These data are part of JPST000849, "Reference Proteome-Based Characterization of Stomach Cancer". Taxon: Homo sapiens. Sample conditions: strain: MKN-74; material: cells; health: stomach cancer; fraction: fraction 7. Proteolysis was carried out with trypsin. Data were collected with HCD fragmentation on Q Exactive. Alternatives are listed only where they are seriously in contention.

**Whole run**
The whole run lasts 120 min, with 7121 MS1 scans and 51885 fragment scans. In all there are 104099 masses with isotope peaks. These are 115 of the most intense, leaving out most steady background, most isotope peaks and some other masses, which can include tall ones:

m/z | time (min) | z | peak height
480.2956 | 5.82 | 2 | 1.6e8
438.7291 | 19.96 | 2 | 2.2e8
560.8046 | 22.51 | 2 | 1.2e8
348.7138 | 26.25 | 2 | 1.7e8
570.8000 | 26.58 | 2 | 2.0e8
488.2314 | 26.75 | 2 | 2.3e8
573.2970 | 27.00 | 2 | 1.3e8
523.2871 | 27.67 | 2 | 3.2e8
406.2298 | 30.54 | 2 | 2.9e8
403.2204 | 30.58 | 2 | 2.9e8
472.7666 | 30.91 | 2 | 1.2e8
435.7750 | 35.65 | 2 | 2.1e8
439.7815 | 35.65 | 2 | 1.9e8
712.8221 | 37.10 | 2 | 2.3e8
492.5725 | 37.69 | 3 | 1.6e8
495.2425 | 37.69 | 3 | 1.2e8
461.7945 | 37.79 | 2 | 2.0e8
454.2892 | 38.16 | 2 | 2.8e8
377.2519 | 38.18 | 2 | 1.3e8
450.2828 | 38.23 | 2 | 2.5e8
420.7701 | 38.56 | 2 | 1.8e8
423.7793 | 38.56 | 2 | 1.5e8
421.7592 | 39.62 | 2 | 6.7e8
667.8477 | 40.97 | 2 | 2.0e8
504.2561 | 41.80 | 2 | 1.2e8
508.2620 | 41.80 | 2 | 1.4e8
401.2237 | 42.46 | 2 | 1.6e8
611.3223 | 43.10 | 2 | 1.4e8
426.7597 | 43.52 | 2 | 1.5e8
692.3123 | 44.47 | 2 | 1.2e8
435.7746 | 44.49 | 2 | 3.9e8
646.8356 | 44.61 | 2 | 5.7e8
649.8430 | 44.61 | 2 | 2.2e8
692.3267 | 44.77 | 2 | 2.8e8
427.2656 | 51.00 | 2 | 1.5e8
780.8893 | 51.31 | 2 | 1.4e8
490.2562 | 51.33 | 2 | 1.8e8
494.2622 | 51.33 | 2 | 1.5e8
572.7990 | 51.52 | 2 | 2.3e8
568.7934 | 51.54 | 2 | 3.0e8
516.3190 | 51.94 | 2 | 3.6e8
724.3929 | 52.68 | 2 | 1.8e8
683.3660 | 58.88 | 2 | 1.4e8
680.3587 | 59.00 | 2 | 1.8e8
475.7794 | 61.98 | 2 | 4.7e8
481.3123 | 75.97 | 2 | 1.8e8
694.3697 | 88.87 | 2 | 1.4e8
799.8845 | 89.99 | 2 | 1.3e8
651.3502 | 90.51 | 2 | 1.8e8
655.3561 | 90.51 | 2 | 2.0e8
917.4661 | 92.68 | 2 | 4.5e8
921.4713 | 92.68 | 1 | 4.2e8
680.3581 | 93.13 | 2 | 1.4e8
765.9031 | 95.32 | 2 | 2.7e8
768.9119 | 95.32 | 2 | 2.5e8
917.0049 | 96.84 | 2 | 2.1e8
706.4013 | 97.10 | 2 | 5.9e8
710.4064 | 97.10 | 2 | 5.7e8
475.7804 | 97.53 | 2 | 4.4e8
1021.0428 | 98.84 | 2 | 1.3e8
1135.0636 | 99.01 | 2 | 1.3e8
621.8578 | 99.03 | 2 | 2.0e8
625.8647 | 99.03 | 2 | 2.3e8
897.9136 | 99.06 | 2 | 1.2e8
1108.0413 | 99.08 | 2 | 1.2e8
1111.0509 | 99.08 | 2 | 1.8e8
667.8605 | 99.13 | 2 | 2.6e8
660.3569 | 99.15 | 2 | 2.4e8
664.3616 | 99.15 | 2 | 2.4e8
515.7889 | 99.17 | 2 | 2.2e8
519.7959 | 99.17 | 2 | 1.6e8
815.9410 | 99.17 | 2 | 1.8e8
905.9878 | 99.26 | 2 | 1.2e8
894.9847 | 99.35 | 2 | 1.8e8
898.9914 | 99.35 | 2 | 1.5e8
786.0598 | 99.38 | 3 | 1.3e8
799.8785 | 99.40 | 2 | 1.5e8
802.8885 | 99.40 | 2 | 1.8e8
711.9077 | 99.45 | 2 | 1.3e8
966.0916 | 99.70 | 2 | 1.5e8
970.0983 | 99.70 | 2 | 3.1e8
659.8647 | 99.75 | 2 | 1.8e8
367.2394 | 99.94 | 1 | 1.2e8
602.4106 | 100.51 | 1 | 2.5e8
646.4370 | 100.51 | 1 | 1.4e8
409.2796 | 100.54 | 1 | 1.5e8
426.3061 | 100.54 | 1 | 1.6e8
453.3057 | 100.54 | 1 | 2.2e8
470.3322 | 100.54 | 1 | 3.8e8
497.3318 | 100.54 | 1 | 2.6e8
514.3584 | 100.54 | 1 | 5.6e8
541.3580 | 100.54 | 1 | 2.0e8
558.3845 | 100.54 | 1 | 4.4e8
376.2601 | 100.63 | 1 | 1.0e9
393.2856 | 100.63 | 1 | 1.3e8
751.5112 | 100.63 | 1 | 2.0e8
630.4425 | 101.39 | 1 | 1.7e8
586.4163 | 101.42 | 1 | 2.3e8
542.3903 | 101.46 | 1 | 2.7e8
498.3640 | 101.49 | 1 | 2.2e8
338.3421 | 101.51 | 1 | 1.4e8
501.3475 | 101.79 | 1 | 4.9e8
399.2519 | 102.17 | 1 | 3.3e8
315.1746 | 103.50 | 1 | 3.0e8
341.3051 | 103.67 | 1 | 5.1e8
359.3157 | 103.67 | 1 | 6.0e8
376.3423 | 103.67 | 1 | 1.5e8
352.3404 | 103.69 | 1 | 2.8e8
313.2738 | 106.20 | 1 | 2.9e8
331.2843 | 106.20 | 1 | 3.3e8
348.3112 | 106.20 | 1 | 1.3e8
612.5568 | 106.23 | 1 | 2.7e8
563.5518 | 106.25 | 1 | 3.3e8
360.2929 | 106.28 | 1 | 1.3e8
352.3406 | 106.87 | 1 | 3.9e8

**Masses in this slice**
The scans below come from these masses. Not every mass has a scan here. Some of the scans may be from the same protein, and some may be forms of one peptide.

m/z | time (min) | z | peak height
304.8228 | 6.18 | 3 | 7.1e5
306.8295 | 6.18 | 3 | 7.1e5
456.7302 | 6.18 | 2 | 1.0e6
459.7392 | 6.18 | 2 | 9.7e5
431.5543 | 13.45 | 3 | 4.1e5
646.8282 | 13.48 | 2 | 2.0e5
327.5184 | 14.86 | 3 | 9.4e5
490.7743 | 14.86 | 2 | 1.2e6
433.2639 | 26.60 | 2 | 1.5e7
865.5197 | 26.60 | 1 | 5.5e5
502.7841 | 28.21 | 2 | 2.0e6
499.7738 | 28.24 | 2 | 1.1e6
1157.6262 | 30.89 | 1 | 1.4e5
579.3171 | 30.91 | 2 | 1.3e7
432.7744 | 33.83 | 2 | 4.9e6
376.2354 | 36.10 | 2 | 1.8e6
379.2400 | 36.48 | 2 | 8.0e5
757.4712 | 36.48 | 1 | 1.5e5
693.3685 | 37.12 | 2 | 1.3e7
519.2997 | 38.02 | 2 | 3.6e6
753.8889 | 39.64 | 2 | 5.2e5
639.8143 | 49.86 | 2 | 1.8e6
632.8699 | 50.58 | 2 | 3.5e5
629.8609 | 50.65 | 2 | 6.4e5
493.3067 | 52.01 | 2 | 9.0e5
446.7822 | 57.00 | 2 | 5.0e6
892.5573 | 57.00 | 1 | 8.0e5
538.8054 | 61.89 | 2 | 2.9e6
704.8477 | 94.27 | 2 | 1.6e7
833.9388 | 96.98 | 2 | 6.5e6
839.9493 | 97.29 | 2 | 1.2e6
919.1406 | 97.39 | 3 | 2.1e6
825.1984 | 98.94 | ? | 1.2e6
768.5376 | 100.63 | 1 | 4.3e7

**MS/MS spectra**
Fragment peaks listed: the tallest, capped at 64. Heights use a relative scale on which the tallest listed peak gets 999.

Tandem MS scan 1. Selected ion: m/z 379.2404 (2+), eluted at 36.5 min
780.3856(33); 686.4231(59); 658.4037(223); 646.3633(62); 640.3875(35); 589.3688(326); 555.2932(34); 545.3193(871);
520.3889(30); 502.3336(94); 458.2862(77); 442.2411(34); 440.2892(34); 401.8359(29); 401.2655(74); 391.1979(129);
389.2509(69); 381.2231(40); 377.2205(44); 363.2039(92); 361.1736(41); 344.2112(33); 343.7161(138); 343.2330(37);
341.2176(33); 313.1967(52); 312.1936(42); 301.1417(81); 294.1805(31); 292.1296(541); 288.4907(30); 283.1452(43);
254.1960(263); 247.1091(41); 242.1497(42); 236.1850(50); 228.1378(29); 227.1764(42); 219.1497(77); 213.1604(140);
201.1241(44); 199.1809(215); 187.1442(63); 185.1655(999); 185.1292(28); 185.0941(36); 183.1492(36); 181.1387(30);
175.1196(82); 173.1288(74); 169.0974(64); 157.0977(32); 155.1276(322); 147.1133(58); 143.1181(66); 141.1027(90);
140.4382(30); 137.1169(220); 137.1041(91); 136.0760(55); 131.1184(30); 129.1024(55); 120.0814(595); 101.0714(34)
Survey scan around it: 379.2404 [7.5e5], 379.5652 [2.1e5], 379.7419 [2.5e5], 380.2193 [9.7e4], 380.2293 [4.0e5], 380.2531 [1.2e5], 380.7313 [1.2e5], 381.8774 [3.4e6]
Matched peaks:
mz,ion
155.1276,y1 +K(+8.01)
254.1960,y2 +V
401.2655,y3 +F
458.2862,y4 +G
545.3193,y5 +S
658.4037,y6 +I
213.1604,b2 +VI
137.1169,y1-H2O
236.1850,y2-H2O
640.3875,y6-H2O
185.1655,a2
173.1288,internal-IS-CO
201.1241,internal-IS
292.1296,internal-SGF
391.1979,internal-SGFV
120.0814,F immonium
Rank 1: VISGFVK(+8.01) [99%]

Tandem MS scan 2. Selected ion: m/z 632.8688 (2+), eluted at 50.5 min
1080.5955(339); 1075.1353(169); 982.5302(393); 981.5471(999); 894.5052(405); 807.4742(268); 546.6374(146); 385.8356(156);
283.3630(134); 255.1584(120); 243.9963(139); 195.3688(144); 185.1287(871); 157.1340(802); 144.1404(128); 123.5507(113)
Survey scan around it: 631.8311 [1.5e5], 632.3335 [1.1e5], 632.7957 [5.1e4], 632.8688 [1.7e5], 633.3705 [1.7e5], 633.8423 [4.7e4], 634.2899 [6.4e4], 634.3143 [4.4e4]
Matched peaks:
mz,ion
807.4742,y7
894.5052,y8 +S
981.5471,y9 +S
1080.5955,y10 +V
185.1287,b2 +AI
157.1340,a2
Rank 1: AIVSSSNQALLR(+6.02) [85%]

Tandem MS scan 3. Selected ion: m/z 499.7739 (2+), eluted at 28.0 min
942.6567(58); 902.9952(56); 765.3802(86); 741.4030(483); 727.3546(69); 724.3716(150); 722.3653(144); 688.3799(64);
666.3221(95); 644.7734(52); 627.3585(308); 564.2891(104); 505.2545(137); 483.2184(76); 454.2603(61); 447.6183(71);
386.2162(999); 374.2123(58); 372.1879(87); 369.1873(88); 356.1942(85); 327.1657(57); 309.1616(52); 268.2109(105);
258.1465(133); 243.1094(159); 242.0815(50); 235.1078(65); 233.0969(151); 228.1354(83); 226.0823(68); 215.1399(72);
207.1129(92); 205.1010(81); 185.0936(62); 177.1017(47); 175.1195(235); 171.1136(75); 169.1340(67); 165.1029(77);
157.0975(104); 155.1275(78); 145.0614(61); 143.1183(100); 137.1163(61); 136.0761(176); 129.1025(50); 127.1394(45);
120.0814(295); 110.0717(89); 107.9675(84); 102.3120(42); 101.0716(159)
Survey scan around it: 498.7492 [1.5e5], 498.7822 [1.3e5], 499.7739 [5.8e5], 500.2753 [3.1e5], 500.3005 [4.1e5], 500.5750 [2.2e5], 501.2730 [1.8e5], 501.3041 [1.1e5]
Matched peaks:
mz,ion
175.1195,y1 +R
386.2162,y3 +PN
627.3585,y5 +QI
741.4030,y6 +N
145.0614,b2 +SG
258.1465,b3 +L
372.1879,b4 +N
369.1873,y3-NH3
724.3716,y6-NH3
483.2184,b5-NH3
143.1183,internal-GL-CO
171.1136,internal-GL
228.1354,internal-LN
243.1094,internal-NQ
356.1942,internal-LNQ
101.0716,Q immonium
Rank 1: SGLNQIPNR [99%]

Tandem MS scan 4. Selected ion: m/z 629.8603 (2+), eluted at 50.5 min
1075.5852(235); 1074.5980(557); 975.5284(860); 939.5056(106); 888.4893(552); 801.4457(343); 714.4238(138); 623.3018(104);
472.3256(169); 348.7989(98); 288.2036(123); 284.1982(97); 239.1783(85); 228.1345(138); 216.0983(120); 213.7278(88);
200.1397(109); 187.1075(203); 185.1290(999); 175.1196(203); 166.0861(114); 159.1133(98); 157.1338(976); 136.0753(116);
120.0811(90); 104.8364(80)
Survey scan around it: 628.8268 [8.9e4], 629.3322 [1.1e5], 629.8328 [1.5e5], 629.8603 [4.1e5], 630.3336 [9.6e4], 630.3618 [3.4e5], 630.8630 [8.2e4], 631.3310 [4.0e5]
Against scan 2, this peptide measures about 6.02 Da lighter. Recurring here: that scan's b2. Moved by the same mass: that scan's y8 to 888.4893, y9 to 975.5284, y10 to 1074.5980.
Matched peaks:
mz,ion
175.1196,y1 +R
288.2036,y2 +L
472.3256,y4 +AL
714.4238,y6 +NQ
888.4893,y8 +SS
975.5284,y9 +S
1074.5980,y10 +V
185.1290,b2 +AI
284.1982,b3 +V
157.1338,a2
159.1133,internal-VS-CO
187.1075,internal-VS
Rank 1: AIVSSSNQALLR [99%]

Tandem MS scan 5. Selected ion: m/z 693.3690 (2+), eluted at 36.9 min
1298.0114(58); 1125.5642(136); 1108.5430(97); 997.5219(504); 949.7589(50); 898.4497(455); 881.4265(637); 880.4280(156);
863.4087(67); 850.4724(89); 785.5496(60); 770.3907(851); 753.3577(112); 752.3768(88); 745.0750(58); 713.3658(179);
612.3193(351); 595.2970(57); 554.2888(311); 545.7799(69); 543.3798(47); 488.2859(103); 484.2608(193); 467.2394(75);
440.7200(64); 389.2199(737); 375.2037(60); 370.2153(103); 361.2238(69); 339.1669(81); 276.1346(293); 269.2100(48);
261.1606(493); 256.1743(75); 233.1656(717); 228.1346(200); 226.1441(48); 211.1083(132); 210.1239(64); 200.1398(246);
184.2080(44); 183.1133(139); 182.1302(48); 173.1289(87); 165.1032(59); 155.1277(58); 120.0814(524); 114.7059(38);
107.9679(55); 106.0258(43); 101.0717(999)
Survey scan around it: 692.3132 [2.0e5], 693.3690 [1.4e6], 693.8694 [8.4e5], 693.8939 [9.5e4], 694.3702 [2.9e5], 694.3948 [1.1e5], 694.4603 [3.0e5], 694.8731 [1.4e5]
Matched peaks:
mz,ion
155.1277,y1 +K(+8.01)
256.1743,y2 +T
370.2153,y3 +N
484.2608,y4 +N
612.3193,y6 +GA
713.3658,y7 +T
770.3907,y8 +G
898.4497,y9 +Q
997.5219,y10 +V
1125.5642,y11 +Q
261.1606,b2 +LF
389.2199,b3 +Q
488.2859,b4 +V
467.2394,y4-NH3
595.2970,y6-NH3
752.3768,y8-H2O
753.3577,y8-NH3
880.4280,y9-H2O
881.4265,y9-NH3
440.7200,y9-H2O++
1108.5430,y11-NH3
554.2888,y11-H2O++
233.1656,a2
361.2238,a3
200.1398,internal-QV-CO
228.1346,internal-QV
276.1346,internal-FQ
375.2037,internal-FQV
101.0717,Q immonium
120.0814,F immonium
Rank 1: LFQVQGTGANNTK(+8.01) [99%]

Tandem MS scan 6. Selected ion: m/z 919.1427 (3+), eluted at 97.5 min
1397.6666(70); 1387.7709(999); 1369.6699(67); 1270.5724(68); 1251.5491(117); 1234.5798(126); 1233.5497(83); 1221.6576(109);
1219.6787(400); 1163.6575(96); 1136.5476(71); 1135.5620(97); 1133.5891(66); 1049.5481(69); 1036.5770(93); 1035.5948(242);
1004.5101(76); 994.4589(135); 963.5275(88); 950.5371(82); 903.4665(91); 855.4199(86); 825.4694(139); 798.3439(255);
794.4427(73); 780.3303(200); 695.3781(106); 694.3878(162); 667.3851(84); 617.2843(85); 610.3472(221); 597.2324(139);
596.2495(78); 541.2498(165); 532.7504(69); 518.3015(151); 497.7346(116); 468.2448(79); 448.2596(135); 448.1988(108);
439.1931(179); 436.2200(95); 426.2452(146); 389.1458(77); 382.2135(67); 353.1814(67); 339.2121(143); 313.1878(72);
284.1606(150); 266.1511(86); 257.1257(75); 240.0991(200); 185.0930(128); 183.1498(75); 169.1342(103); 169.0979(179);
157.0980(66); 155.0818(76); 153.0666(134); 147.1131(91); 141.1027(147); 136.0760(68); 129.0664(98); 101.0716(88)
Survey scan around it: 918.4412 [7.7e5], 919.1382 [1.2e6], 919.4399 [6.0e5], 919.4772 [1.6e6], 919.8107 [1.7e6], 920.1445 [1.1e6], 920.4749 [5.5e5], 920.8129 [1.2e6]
Matched peaks:
mz,ion
339.2121,y3 +PSK(+8.01)
426.2452,y4 +S
667.3851,y7 +AAV
1035.5948,y11
518.3015,y11++
1219.6787,y13 +PS
610.3472,y13++
1387.7709,y15 +PA
694.3878,y15++
794.4427,y17++ +TV
798.3439,b7
994.4589,b9 +PV
596.2495,b5-H2O
597.2324,b5-NH3
780.3303,b7-H2O
101.0716,a1
141.1027,internal-PA-CO
157.0980,internal-PS-CO
169.0979,internal-PA
185.0930,internal-PS
266.1511,internal-PAP
284.1606,internal-SPV
313.1878,internal-AAAV
353.1814,internal-PAPS
389.1458,internal-SWD
468.2448,internal-PSPVS
Rank 1: QPSWDPSPVSSTVPAPSPLSAAAVSPSK(+8.01) [90%]

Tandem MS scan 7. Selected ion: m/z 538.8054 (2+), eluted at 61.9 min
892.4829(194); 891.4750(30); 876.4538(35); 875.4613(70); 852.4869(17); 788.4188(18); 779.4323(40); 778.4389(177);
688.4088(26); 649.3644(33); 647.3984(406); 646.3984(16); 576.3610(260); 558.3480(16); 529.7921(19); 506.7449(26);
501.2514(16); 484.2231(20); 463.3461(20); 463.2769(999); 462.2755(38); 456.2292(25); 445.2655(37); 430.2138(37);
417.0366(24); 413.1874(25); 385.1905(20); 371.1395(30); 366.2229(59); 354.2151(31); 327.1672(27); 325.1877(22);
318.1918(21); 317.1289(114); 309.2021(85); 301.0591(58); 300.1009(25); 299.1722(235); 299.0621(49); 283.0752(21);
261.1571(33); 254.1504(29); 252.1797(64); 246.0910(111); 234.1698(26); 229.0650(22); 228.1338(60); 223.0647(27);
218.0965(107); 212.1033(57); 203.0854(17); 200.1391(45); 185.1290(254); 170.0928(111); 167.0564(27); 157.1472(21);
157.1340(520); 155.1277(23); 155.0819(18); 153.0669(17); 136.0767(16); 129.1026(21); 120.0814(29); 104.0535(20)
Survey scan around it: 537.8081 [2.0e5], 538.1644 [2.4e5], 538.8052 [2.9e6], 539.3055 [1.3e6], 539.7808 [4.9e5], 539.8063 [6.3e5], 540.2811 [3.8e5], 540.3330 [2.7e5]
Matched peaks:
mz,ion
155.1277,y1 +K(+8.01)
252.1797,y2 +P
309.2021,y3 +G
366.2229,y4 +G
463.2769,y5 +P
576.3610,y6 +I
647.3984,y7 +A
778.4389,y8 +M
892.4829,y9 +N
185.1290,b2 +AL
299.1722,b3 +N
430.2138,b4 +M
501.2514,b5 +A
234.1698,y2-H2O
875.4613,y9-NH3
413.1874,b4-NH3
484.2231,b5-NH3
157.1340,a2
155.0819,internal-PG
200.1391,internal-LN-CO
203.0854,internal-MA
212.1033,internal-PGG
218.0965,internal-NM-CO
228.1338,internal-LN
246.0910,internal-NM
317.1289,internal-NMA
325.1877,internal-IPGG
104.0535,M immonium
Rank 1: ALNMAIPGGPK(+8.01) [99%]

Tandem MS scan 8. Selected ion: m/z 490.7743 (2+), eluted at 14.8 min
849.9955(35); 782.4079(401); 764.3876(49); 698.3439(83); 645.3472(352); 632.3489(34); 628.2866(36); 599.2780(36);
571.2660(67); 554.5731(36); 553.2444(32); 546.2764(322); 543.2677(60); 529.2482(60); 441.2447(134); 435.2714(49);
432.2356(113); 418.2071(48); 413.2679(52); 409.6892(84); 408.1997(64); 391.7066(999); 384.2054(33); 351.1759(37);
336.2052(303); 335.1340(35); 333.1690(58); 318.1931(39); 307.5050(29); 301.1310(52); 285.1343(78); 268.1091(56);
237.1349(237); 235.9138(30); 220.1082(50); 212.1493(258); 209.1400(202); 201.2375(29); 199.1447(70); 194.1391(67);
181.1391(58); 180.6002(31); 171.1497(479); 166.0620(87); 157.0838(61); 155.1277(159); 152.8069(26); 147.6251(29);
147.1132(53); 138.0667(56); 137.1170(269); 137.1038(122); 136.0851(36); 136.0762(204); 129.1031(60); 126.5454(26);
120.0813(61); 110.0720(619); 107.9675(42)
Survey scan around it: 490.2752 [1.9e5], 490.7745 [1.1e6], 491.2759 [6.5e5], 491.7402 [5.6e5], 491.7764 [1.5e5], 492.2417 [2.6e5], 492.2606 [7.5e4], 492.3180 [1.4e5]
Matched peaks:
mz,ion
155.1277,y1 +K(+8.01)
212.1493,y2 +G
432.2356,y4 +GY
546.2764,y5 +N
645.3472,y6 +V
782.4079,y7 +H
391.7066,y7++
441.2447,y8++ +V
199.1447,b2 +VV
336.2052,b3 +H
435.2714,b4 +V
137.1170,y1-H2O
194.1391,y2-H2O
529.2482,y5-NH3
318.1931,b3-H2O
171.1497,a2
209.1400,internal-VH-CO
237.1349,internal-VH
335.1340,internal-NGY
351.1759,internal-HVN
408.1997,internal-HVNG
110.0720,H immonium
136.0762,Y immonium
Rank 1: VVHVNGYGK(+8.01) [99%]

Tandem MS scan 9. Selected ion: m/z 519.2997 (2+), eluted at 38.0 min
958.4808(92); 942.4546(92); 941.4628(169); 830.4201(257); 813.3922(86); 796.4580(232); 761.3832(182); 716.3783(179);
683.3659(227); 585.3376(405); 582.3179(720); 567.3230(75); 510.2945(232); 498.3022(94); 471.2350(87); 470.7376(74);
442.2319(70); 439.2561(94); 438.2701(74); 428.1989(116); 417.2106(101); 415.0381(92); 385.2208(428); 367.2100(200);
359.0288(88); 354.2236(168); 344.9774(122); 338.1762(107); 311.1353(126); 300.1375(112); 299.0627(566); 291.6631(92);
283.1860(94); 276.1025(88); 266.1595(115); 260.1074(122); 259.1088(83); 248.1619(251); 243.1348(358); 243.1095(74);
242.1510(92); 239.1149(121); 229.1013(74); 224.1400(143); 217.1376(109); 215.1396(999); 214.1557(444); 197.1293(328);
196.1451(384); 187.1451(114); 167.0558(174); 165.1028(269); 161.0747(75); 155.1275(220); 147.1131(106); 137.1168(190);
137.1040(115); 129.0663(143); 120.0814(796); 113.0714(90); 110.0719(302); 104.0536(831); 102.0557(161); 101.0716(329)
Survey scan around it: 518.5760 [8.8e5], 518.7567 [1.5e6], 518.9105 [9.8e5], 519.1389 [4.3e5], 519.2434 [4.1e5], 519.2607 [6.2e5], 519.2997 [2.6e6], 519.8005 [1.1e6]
Matched peaks:
mz,ion
155.1275,y1 +K(+8.01)
283.1860,y2 +Q
354.2236,y3 +A
243.1348,y4++ +M
582.3179,y5 +P
291.6631,y5++
683.3659,y6 +T
796.4580,y7 +L
242.1510,b2 +QI
137.1168,y1-H2O
266.1595,y2-NH3
224.1400,b2-H2O
438.2701,b4-H2O
439.2561,b4-NH3
101.0716,a1
214.1557,a2
510.2945,precursor-H2O++
300.1375,internal-PMA
428.1989,internal-PMAQ
104.0536,M immonium
Rank 1: QILTPMAQK(+8.01) [99%]

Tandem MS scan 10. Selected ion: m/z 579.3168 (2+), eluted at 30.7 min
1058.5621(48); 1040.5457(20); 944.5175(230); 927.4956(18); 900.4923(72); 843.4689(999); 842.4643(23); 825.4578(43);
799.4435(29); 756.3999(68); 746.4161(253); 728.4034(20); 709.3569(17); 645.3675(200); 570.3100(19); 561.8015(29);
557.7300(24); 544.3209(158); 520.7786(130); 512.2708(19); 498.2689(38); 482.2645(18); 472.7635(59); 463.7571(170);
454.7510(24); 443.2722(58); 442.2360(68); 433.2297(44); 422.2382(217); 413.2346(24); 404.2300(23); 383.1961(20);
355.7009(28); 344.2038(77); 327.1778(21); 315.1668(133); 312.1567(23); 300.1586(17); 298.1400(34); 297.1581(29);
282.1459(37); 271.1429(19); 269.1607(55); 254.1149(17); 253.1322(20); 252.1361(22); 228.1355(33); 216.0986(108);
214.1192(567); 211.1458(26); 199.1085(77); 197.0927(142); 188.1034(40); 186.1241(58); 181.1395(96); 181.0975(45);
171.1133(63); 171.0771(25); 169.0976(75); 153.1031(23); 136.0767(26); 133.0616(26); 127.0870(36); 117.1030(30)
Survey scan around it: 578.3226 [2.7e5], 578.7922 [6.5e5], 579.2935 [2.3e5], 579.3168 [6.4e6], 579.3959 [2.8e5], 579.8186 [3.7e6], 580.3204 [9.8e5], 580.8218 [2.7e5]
Matched peaks:
mz,ion
181.1395,y1 +R(+6.02)
344.2038,y2 +Y
443.2722,y3 +V
544.3209,y4 +T
645.3675,y5 +T
746.4161,y6 +T
843.4689,y7 +P
422.2382,y7++
944.5175,y8 +T
472.7635,y8++
1058.5621,y9 +N
214.1192,b2 +VN
315.1668,b3 +T
327.1778,y2-NH3
728.4034,y6-H2O
825.4578,y7-H2O
413.2346,y7-H2O++
927.4956,y8-NH3
463.7571,y8-H2O++
1040.5457,y9-H2O
520.7786,y9-H2O++
197.0927,b2-NH3
297.1581,b3-H2O
298.1400,b3-NH3
186.1241,a2
570.3100,precursor-H2O++
171.1133,internal-TP-CO
181.0975,internal-TP-H2O
188.1034,internal-NT-CO
199.1085,internal-TP
216.0986,internal-NT
282.1459,internal-TPT-H2O
300.1586,internal-TPT
136.0767,Y immonium
Rank 1: VNTPTTTVYR(+6.02) [99%]

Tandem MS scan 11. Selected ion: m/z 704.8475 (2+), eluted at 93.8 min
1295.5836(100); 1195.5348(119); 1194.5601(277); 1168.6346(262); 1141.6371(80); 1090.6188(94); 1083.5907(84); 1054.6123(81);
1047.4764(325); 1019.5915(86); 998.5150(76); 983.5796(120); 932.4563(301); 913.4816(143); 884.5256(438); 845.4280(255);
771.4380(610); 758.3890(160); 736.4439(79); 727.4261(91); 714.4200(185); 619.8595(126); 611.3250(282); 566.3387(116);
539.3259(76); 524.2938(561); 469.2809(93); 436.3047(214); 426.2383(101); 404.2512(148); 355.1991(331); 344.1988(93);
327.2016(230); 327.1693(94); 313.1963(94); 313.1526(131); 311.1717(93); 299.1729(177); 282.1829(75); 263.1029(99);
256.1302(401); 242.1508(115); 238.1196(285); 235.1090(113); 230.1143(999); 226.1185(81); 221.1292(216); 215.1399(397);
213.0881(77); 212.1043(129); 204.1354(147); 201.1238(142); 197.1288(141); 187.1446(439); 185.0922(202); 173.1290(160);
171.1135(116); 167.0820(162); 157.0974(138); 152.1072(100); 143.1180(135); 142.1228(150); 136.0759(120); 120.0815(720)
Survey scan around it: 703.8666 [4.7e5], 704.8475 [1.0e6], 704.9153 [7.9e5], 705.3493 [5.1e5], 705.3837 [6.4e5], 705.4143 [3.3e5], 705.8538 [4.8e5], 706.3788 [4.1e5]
Matched peaks:
mz,ion
313.1963,y3 +TGK(+8.01)
524.2938,y5 +PN
611.3250,y6 +S
758.3890,y7 +F
845.4280,y8 +S
932.4563,y9 +S
1047.4764,y10 +D
1194.5601,y11 +F
1295.5836,y12 +T
215.1399,b2 +LT
197.1288,b2-H2O
344.1988,b3-H2O
187.1446,a2
313.1526,internal-PNT
120.0815,F immonium
Rank 1: LTFDSSFSPNTGK(+8.01) [99%]

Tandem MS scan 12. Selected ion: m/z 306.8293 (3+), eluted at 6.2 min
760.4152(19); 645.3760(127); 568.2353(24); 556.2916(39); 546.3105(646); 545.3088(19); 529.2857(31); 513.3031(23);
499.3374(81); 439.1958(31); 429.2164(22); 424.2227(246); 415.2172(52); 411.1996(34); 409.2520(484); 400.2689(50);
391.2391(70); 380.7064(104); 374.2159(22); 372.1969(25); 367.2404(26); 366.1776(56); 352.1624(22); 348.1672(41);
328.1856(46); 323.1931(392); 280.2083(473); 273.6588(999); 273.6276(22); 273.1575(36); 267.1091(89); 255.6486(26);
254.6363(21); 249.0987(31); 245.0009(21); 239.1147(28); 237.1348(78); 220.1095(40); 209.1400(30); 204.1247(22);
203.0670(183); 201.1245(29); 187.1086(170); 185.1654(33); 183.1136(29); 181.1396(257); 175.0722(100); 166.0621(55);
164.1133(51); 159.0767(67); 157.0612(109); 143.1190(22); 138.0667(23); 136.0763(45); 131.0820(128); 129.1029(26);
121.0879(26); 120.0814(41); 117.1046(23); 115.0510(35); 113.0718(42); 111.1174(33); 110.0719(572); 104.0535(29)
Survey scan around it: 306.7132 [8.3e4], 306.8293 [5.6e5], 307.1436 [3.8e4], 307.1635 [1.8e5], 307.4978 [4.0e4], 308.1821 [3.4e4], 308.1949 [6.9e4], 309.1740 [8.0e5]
Matched peaks:
mz,ion
181.1396,y1 +R(+6.02)
280.2083,y2 +V
409.2520,y3 +E
546.3105,y4 +H
273.6588,y4++
645.3760,y5 +V
323.1931,y5++
380.7064,y6++ +D
424.2227,y7++ +S
159.0767,b2 +AS
164.1133,y1-NH3
391.2391,y3-H2O
529.2857,y4-NH3
372.1969,y6-NH3++
415.2172,y7-H2O++
131.0820,a2
175.0722,internal-SD-CO
203.0670,internal-SD
209.1400,internal-VH-CO
237.1348,internal-VH
239.1147,internal-HE-CO
249.0987,internal-HE-H2O
267.1091,internal-HE
348.1672,internal-VHE-H2O
352.1624,internal-DVH
366.1776,internal-VHE
439.1958,internal-SDVH
110.0719,H immonium
Rank 1: ASDVHEVR(+6.02) [99%]

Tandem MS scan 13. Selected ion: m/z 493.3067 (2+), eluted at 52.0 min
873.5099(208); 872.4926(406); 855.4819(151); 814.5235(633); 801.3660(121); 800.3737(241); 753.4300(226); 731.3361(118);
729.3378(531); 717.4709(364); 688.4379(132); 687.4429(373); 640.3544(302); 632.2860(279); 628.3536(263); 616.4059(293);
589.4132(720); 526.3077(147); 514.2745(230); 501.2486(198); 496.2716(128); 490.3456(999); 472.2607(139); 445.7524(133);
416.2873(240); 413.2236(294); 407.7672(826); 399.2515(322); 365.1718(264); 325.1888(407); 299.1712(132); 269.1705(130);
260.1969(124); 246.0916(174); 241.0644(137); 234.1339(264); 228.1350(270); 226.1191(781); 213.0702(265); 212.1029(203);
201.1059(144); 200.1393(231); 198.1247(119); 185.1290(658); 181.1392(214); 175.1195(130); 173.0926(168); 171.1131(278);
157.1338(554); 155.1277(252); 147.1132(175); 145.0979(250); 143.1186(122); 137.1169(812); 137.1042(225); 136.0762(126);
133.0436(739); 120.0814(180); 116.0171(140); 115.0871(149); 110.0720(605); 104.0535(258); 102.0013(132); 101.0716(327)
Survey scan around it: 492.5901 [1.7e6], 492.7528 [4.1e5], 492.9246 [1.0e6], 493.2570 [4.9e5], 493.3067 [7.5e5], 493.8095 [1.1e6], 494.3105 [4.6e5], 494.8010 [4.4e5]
Matched peaks:
mz,ion
147.1132,y1 +K
260.1969,y2 +I
416.2873,y4 +GV
616.4059,y6 +SL
687.4429,y7 +A
171.1131,b2 +LG
299.1712,b3 +Q
399.2515,y8-H2O++
143.1186,a2
101.0716,Q immonium
Rank 1: LGQASLGVIK [90%]

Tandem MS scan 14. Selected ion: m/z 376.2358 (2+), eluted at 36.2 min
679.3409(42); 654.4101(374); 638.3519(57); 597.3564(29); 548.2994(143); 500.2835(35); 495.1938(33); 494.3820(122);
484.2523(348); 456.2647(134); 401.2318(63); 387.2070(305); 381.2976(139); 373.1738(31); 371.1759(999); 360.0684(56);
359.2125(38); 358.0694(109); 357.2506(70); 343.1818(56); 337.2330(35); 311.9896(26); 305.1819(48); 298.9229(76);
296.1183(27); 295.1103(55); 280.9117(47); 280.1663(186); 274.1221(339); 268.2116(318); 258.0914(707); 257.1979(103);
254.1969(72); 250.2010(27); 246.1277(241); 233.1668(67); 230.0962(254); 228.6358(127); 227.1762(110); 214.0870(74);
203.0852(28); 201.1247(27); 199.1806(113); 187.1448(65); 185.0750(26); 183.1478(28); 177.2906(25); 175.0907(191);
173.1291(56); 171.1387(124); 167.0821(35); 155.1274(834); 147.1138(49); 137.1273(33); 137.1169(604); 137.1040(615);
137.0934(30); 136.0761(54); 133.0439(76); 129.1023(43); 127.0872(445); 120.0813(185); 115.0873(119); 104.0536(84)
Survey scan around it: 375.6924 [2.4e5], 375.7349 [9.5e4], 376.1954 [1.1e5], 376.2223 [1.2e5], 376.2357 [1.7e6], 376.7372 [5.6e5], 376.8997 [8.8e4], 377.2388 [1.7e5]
Matched peaks:
mz,ion
155.1274,y1 +K(+8.01)
268.2116,y2 +L
381.2976,y3 +I
203.0852,b2 +MA
274.1221,b3 +A
371.1759,b4 +P
137.1169,y1-H2O
250.2010,y2-H2O
185.0750,b2-H2O
175.0907,a2
246.1277,a3
343.1818,a4
104.0536,M immonium
Rank 1: MAAPILK(+8.01) [95%]

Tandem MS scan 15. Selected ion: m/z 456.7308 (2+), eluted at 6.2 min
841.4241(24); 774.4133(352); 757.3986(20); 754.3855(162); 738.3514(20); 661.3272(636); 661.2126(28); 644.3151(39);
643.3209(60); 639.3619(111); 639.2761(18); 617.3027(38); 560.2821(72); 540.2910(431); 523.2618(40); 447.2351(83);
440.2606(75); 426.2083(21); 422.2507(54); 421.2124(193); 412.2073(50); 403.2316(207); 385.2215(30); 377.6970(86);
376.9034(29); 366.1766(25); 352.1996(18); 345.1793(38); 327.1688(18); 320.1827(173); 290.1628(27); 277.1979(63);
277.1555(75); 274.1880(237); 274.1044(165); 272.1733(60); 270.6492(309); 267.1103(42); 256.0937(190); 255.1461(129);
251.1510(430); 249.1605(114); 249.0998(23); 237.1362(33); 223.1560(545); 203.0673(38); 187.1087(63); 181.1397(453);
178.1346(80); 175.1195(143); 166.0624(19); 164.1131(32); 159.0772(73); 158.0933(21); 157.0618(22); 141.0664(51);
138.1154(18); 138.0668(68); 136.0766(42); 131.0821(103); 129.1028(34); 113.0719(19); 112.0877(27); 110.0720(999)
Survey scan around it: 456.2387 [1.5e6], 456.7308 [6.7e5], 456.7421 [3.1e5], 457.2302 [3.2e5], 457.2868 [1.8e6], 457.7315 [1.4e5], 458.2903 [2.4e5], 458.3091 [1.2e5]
Compared with scan 12, the neutral mass is about 6.02 Da lighter. Recurring here: scan 12's b2. Shifted by that mass, divided by the ion's charge: scan 12's y1 to 175.1195, y2 to 274.1880, y3 to 403.2316, y4 to 540.2910, y4++ to 270.6492.
Matched peaks:
mz,ion
175.1195,y1 +R
274.1880,y2 +V
403.2316,y3 +E
540.2910,y4 +H
270.6492,y4++
639.3619,y5 +V
320.1827,y5++
754.3855,y6 +D
377.6970,y6++
841.4241,y7 +S
421.2124,y7++
159.0772,b2 +AS
274.1044,b3 +D
639.2761,b6 +VHE
738.3514,b7 +V
158.0933,y1-NH3
385.2215,y3-H2O
523.2618,y4-NH3
412.2073,y7-H2O++
141.0664,b2-H2O
256.0937,b3-H2O
131.0821,a2
203.0673,internal-SD
237.1362,internal-VH
249.0998,internal-HE-H2O
267.1103,internal-HE
366.1766,internal-VHE
110.0720,H immonium
112.0877,R-NH3 immonium
Rank 1: ASDVHEVR [99%]
Likely co-fragmented peptide: HLTSNSPR/2 at m/z 456.24, with b2 251.1510, y2 272.1733, b3 352.1996, y5 560.2821, y6 661.3272, y7 774.4133

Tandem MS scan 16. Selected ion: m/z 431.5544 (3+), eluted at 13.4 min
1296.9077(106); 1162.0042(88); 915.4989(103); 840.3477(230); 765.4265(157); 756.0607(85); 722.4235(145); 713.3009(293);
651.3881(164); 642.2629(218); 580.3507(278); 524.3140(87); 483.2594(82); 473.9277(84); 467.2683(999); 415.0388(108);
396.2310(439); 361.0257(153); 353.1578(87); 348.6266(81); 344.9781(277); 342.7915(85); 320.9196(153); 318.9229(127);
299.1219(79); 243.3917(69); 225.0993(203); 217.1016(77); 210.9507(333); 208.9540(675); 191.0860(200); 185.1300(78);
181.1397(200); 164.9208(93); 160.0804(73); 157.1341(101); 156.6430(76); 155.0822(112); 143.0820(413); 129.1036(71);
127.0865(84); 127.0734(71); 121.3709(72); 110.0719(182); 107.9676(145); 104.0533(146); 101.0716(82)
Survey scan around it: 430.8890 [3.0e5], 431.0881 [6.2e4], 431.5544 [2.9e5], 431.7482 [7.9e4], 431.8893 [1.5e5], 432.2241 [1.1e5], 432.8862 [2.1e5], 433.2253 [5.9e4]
Matched peaks:
mz,ion
181.1397,y1 +R(+6.02)
396.2310,y3 +SQ
467.2683,y4 +A
580.3507,y5 +I
651.3881,y6 +A
722.4235,y7 +A
642.2629,b6
713.3009,b7 +A
191.0860,a2
353.1578,internal-SHQ
101.0716,Q immonium
104.0533,M immonium
110.0719,H immonium
Rank 1: SMSHQAAIASQR(+6.02) [99%]

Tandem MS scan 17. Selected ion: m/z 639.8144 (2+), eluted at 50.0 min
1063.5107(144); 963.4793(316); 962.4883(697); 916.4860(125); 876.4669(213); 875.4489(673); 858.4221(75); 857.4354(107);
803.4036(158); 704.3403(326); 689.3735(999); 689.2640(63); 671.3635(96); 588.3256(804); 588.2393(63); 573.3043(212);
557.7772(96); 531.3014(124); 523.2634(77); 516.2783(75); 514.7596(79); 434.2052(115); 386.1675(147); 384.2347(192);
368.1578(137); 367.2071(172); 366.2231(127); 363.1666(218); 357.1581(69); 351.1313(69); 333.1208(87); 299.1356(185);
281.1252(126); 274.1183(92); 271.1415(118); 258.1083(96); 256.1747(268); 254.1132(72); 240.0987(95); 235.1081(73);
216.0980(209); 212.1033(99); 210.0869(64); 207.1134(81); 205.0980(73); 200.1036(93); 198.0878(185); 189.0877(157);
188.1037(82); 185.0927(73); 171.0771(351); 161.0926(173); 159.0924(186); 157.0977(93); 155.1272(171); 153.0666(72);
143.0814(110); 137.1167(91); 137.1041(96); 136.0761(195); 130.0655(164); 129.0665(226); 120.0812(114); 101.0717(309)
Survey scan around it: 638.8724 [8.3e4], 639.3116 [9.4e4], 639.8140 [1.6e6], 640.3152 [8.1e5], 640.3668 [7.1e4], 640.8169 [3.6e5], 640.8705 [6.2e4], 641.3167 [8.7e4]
Matched peaks:
mz,ion
155.1272,y1 +K(+8.01)
256.1747,y2 +T
384.2347,y3 +Q
531.3014,y4 +F
588.3256,y5 +G
689.3735,y6 +T
875.4489,y7 +W
962.4883,y8 +S
129.0665,b2 +AG
216.0980,b3 +S
137.1167,y1-H2O
366.2231,y3-H2O
367.2071,y3-NH3
671.3635,y6-H2O
857.4354,y7-H2O
858.4221,y7-NH3
523.2634,y9-H2O++
198.0878,b3-H2O
299.1356,b4-H2O
386.1675,b5-H2O
101.0717,a2
188.1037,a3
161.0926,internal-ST-CO
171.0771,internal-ST-H2O
189.0877,internal-ST
205.0980,internal-GF
274.1183,internal-SW
434.2052,internal-TGFQ
120.0812,F immonium
159.0924,W immonium
Rank 1: AGSTSWTGFQTK(+8.01) [99%]

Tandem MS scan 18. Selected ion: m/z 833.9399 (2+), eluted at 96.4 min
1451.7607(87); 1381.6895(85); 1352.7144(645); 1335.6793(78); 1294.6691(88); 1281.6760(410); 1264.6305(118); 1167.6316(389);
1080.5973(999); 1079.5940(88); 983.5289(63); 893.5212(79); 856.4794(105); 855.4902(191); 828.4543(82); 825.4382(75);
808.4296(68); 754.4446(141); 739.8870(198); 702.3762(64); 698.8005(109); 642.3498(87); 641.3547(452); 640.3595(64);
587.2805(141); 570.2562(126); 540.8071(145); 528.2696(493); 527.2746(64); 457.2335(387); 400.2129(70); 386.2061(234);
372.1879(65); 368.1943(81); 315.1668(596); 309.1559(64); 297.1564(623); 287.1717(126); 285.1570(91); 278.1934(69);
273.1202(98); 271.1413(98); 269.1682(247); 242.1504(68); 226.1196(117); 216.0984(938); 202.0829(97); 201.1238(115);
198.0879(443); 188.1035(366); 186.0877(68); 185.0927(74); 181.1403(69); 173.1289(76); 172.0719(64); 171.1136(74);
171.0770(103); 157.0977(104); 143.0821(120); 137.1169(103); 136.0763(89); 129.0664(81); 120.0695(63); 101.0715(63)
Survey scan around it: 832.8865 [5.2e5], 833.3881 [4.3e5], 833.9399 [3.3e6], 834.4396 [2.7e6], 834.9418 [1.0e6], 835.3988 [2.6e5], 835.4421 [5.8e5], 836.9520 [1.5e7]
Matched peaks:
mz,ion
269.1682,y2 +NK(+8.01)
400.2129,y3 +M
457.2335,y4 +G
528.2696,y5 +A
641.3547,y6 +L
754.4446,y7 +L
855.4902,y8 +T
1080.5973,y10 +PQ
540.8071,y10++
1167.6316,y11 +S
1281.6760,y12 +N
1352.7144,y13 +A
216.0984,b2 +NT
315.1668,b3 +V
386.2061,b4 +A
587.2805,b6 +NS
137.1169,y1-H2O
1335.6793,y13-NH3
198.0879,b2-H2O
297.1564,b3-H2O
368.1943,b4-H2O
570.2562,b6-NH3
1381.6895,b14-NH3
188.1035,a2
287.1717,a3
825.4382,precursor-NH3++
129.0664,internal-AG
157.0977,internal-SP-CO
171.1136,internal-VA
173.1289,internal-TV-CO
185.0927,internal-SP
186.0877,internal-AN
201.1238,internal-TV
202.0829,internal-NS
226.1196,internal-PQ
242.1504,internal-LAG
273.1202,internal-ANS
285.1570,internal-VAN
372.1879,internal-VANS
101.0715,Q immonium
Rank 1: NTVANSPQTLLAGMNK(+8.01) [99%]

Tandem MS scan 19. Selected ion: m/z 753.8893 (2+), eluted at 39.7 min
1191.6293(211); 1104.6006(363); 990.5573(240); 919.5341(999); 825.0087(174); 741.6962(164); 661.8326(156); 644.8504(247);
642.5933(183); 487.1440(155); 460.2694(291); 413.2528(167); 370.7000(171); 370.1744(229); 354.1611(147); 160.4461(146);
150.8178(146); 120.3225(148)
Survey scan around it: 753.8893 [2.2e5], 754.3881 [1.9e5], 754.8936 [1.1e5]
Matched peaks:
mz,ion
919.5341,y8
460.2694,y8++
990.5573,y9 +A
1104.6006,y11 +GG
1191.6293,y12 +S
644.8504,y13++ +P
Rank 1: MSPSGGAPQTTPTLR(+6.02) [90%]

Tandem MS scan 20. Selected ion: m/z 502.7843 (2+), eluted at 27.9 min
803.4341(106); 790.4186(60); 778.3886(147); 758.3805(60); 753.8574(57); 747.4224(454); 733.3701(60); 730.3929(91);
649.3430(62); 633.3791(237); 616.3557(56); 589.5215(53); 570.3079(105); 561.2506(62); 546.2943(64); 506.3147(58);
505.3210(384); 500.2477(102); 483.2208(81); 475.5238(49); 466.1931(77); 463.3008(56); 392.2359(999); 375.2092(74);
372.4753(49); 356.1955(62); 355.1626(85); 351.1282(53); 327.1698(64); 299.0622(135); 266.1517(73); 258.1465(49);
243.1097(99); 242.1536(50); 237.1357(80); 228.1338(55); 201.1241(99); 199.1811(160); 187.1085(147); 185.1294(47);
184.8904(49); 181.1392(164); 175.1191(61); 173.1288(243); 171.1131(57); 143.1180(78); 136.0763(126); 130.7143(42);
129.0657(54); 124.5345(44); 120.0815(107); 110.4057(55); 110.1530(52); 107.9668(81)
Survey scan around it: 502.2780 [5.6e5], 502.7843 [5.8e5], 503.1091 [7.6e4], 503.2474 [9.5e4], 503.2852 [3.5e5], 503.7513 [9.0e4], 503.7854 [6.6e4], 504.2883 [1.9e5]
Compared with scan 3, the neutral mass is about 6.02 Da heavier. Recurring here: scan 3's b3. Moved by the same mass: that scan's y1 to 181.1392, y3 to 392.2359, y5 to 633.3791, y6 to 747.4224.
Matched peaks:
mz,ion
181.1392,y1 +R(+6.02)
392.2359,y3 +PN
505.3210,y4 +I
633.3791,y5 +Q
747.4224,y6 +N
258.1465,b3 +SGL
500.2477,b5 +NQ
375.2092,y3-NH3
616.3557,y5-NH3
730.3929,y6-NH3
355.1626,b4-NH3
483.2208,b5-NH3
143.1180,internal-GL-CO
171.1131,internal-GL
228.1338,internal-LN
243.1097,internal-NQ
356.1955,internal-LNQ
Rank 1: SGLNQIPNR(+6.02) [99%]

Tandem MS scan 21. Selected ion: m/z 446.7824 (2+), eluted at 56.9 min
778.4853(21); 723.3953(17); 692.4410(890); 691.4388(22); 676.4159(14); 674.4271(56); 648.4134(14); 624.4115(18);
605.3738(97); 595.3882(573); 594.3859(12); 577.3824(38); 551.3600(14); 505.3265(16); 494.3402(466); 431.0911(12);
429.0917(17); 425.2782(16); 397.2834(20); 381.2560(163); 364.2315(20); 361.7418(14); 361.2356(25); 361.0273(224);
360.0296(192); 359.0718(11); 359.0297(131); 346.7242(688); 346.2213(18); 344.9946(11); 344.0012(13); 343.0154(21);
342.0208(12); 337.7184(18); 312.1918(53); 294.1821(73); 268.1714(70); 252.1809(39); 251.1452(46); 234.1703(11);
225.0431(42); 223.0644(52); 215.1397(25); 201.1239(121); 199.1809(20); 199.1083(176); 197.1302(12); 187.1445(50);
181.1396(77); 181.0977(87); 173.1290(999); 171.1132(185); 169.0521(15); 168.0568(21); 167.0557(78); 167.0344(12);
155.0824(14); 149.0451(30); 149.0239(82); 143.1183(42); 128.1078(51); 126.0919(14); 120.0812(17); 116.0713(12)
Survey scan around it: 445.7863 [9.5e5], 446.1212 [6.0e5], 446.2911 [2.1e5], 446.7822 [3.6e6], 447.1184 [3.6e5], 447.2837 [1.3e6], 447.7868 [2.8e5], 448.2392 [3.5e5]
Matched peaks:
mz,ion
181.1396,y1 +R(+6.02)
268.1714,y2 +S
381.2560,y3 +I
494.3402,y4 +L
595.3882,y5 +T
692.4410,y6 +P
346.7242,y6++
201.1239,b2 +SI
251.1452,y2-NH3
364.2315,y3-NH3
577.3824,y5-H2O
674.4271,y6-H2O
337.7184,y6-H2O++
173.1290,a2
171.1132,internal-PT-CO
181.0977,internal-PT-H2O
187.1445,internal-TL-CO
197.1302,internal-TL-H2O
199.1083,internal-PT
215.1397,internal-TL
294.1821,internal-IPT-H2O
312.1918,internal-IPT
425.2782,internal-IPTL
Rank 1: SIPTLISR(+6.02) [99%]

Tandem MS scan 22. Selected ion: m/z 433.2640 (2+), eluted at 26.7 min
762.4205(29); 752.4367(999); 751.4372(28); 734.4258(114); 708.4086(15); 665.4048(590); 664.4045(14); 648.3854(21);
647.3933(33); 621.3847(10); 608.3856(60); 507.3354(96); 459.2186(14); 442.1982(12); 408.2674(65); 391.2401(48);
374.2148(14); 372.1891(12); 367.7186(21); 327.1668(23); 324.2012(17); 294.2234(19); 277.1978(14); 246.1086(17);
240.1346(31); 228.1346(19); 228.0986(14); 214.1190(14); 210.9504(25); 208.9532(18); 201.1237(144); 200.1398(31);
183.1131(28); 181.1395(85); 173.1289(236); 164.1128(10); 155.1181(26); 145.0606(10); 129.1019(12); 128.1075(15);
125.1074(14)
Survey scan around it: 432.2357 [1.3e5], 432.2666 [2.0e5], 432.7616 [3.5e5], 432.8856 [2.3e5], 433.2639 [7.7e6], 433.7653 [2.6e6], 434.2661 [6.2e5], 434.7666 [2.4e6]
Matched peaks:
mz,ion
181.1395,y1 +R(+6.02)
294.2234,y2 +I
408.2674,y3 +N
507.3354,y4 +V
608.3856,y5 +T
665.4048,y6 +G
752.4367,y7 +S
201.1237,b2 +IS
164.1128,y1-NH3
277.1978,y2-NH3
391.2401,y3-NH3
647.3933,y6-H2O
324.2012,y6-H2O++
734.4258,y7-H2O
367.7186,y7-H2O++
183.1131,b2-H2O
240.1346,b3-H2O
173.1289,a2
145.0606,internal-SG
200.1398,internal-NI-CO
214.1190,internal-VN
228.0986,internal-SGT-H2O
228.1346,internal-NI
246.1086,internal-SGT
372.1891,internal-GTVN
Rank 1: ISGTVNIR(+6.02) [99%]

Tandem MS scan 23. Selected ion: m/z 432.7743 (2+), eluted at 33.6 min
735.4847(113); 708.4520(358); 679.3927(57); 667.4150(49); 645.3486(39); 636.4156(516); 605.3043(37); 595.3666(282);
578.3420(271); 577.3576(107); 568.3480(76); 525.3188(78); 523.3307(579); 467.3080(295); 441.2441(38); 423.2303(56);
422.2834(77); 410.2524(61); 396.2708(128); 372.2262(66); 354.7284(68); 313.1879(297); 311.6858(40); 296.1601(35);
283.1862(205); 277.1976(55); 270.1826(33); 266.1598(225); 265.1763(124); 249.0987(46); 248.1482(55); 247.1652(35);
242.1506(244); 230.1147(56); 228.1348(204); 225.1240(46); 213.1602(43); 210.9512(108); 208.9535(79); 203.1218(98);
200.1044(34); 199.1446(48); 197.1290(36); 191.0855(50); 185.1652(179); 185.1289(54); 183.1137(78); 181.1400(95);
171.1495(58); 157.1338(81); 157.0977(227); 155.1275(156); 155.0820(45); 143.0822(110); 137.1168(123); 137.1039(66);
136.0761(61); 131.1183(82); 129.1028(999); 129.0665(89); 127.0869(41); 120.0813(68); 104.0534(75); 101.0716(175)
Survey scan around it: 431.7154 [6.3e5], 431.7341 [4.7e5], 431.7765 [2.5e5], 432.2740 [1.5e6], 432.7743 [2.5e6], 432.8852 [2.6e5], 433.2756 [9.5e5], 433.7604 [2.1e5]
Matched peaks:
mz,ion
155.1275,y1 +K(+8.01)
283.1862,y2 +Q
396.2708,y3 +I
467.3080,y4 +A
595.3666,y5 +Q
708.4520,y6 +I
354.7284,y6++
157.0977,b2 +GV
270.1826,b3 +I
137.1168,y1-H2O
265.1763,y2-H2O
266.1598,y2-NH3
578.3420,y5-NH3
129.1028,a2
313.1879,internal-IQA
441.2441,internal-QAIQ
101.0716,Q immonium
Rank 1: GVIQAIQK(+8.01) [99%]

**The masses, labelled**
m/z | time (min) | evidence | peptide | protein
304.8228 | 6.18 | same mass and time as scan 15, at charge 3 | ASDVHEVR | PKM
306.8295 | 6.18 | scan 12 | ASDVHEVR(+6.02) | PKM
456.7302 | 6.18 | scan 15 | ASDVHEVR | PKM
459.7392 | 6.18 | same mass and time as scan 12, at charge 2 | ASDVHEVR(+6.02) | PKM
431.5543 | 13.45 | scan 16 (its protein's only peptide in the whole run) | SMSHQAAIASQR(+6.02) | VPS26B (rests on one peptide)
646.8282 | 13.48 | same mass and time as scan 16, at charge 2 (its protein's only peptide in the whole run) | SMSHQAAIASQR(+6.02) | VPS26B (rests on one peptide)
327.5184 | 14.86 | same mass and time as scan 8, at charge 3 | VVHVNGYGK(+8.01) | DLD
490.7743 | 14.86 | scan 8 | VVHVNGYGK(+8.01) | DLD
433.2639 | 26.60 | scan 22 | ISGTVNIR(+6.02) | TARS1
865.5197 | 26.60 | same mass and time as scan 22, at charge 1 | ISGTVNIR(+6.02) | TARS1
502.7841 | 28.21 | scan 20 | SGLNQIPNR(+6.02) | PRPF8
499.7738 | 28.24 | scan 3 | SGLNQIPNR | PRPF8
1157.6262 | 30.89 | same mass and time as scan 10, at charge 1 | VNTPTTTVYR(+6.02) | TARS1
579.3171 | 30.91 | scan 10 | VNTPTTTVYR(+6.02) | TARS1
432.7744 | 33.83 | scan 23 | GVIQAIQK(+8.01) | RTN4
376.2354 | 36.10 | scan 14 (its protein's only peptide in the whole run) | MAAPILK(+8.01) | MCPH1 (rests on one peptide)
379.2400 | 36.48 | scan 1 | VISGFVK(+8.01) | NOC3L
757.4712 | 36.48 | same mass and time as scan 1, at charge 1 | VISGFVK(+8.01) | NOC3L
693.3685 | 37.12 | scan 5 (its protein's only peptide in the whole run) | LFQVQGTGANNTK(+8.01) | VIL1 (rests on one peptide)
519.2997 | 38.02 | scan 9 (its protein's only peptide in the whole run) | QILTPMAQK(+8.01) | PUM3 (rests on one peptide)
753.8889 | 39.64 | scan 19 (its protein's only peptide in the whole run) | MSPSGGAPQTTPTLR(+6.02) | KIAA1671 (rests on one peptide)
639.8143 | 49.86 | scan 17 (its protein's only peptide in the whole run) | AGSTSWTGFQTK(+8.01) | RBM28 (rests on one peptide)
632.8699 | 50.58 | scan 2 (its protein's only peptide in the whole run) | AIVSSSNQALLR(+6.02) | ULK3 (rests on one peptide)
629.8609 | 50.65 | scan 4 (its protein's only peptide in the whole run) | AIVSSSNQALLR | ULK3 (rests on one peptide)
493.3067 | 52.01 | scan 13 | LGQASLGVIK | NOC3L
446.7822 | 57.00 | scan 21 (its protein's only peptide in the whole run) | SIPTLISR(+6.02) | RCC1 (rests on one peptide)
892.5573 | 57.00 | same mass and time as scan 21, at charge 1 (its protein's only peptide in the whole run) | SIPTLISR(+6.02) | RCC1 (rests on one peptide)
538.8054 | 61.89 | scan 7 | ALNMAIPGGPK(+8.01) | PRPF8
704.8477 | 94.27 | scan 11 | LTFDSSFSPNTGK(+8.01) | VDAC1
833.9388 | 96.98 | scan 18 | NTVANSPQTLLAGMNK(+8.01) | ABCE1
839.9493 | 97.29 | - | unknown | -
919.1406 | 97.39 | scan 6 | QPSWDPSPVSSTVPAPSPLSAAAVSPSK(+8.01) | RTN4
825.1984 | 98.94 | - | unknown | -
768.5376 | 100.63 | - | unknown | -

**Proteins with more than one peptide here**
- Scans 1 and 13: 2 peptides of Nucleolar complex protein 3 homolog (NOC3L, Q8WTT2). These scans cover residues 394-410 of its 800 residues.
- Scans 3, 7 and 20: 2 peptides of Pre-mRNA-processing-splicing factor 8 (PRPF8, Q6P2Q9). These scans cover residues 268-278 and 1524-1532 of its 2335 residues.
- Scans 6 and 23: 2 peptides of Reticulon-4 (RTN4, Q9NQC3). These scans cover residues 105-132 and 1059-1066 of its 1192 residues.
- Scans 10 and 22: 2 peptides of Threonine--tRNA ligase 1, cytoplasmic (TARS1, P26639). These scans cover residues 244-253 and 682-689 of its 723 residues.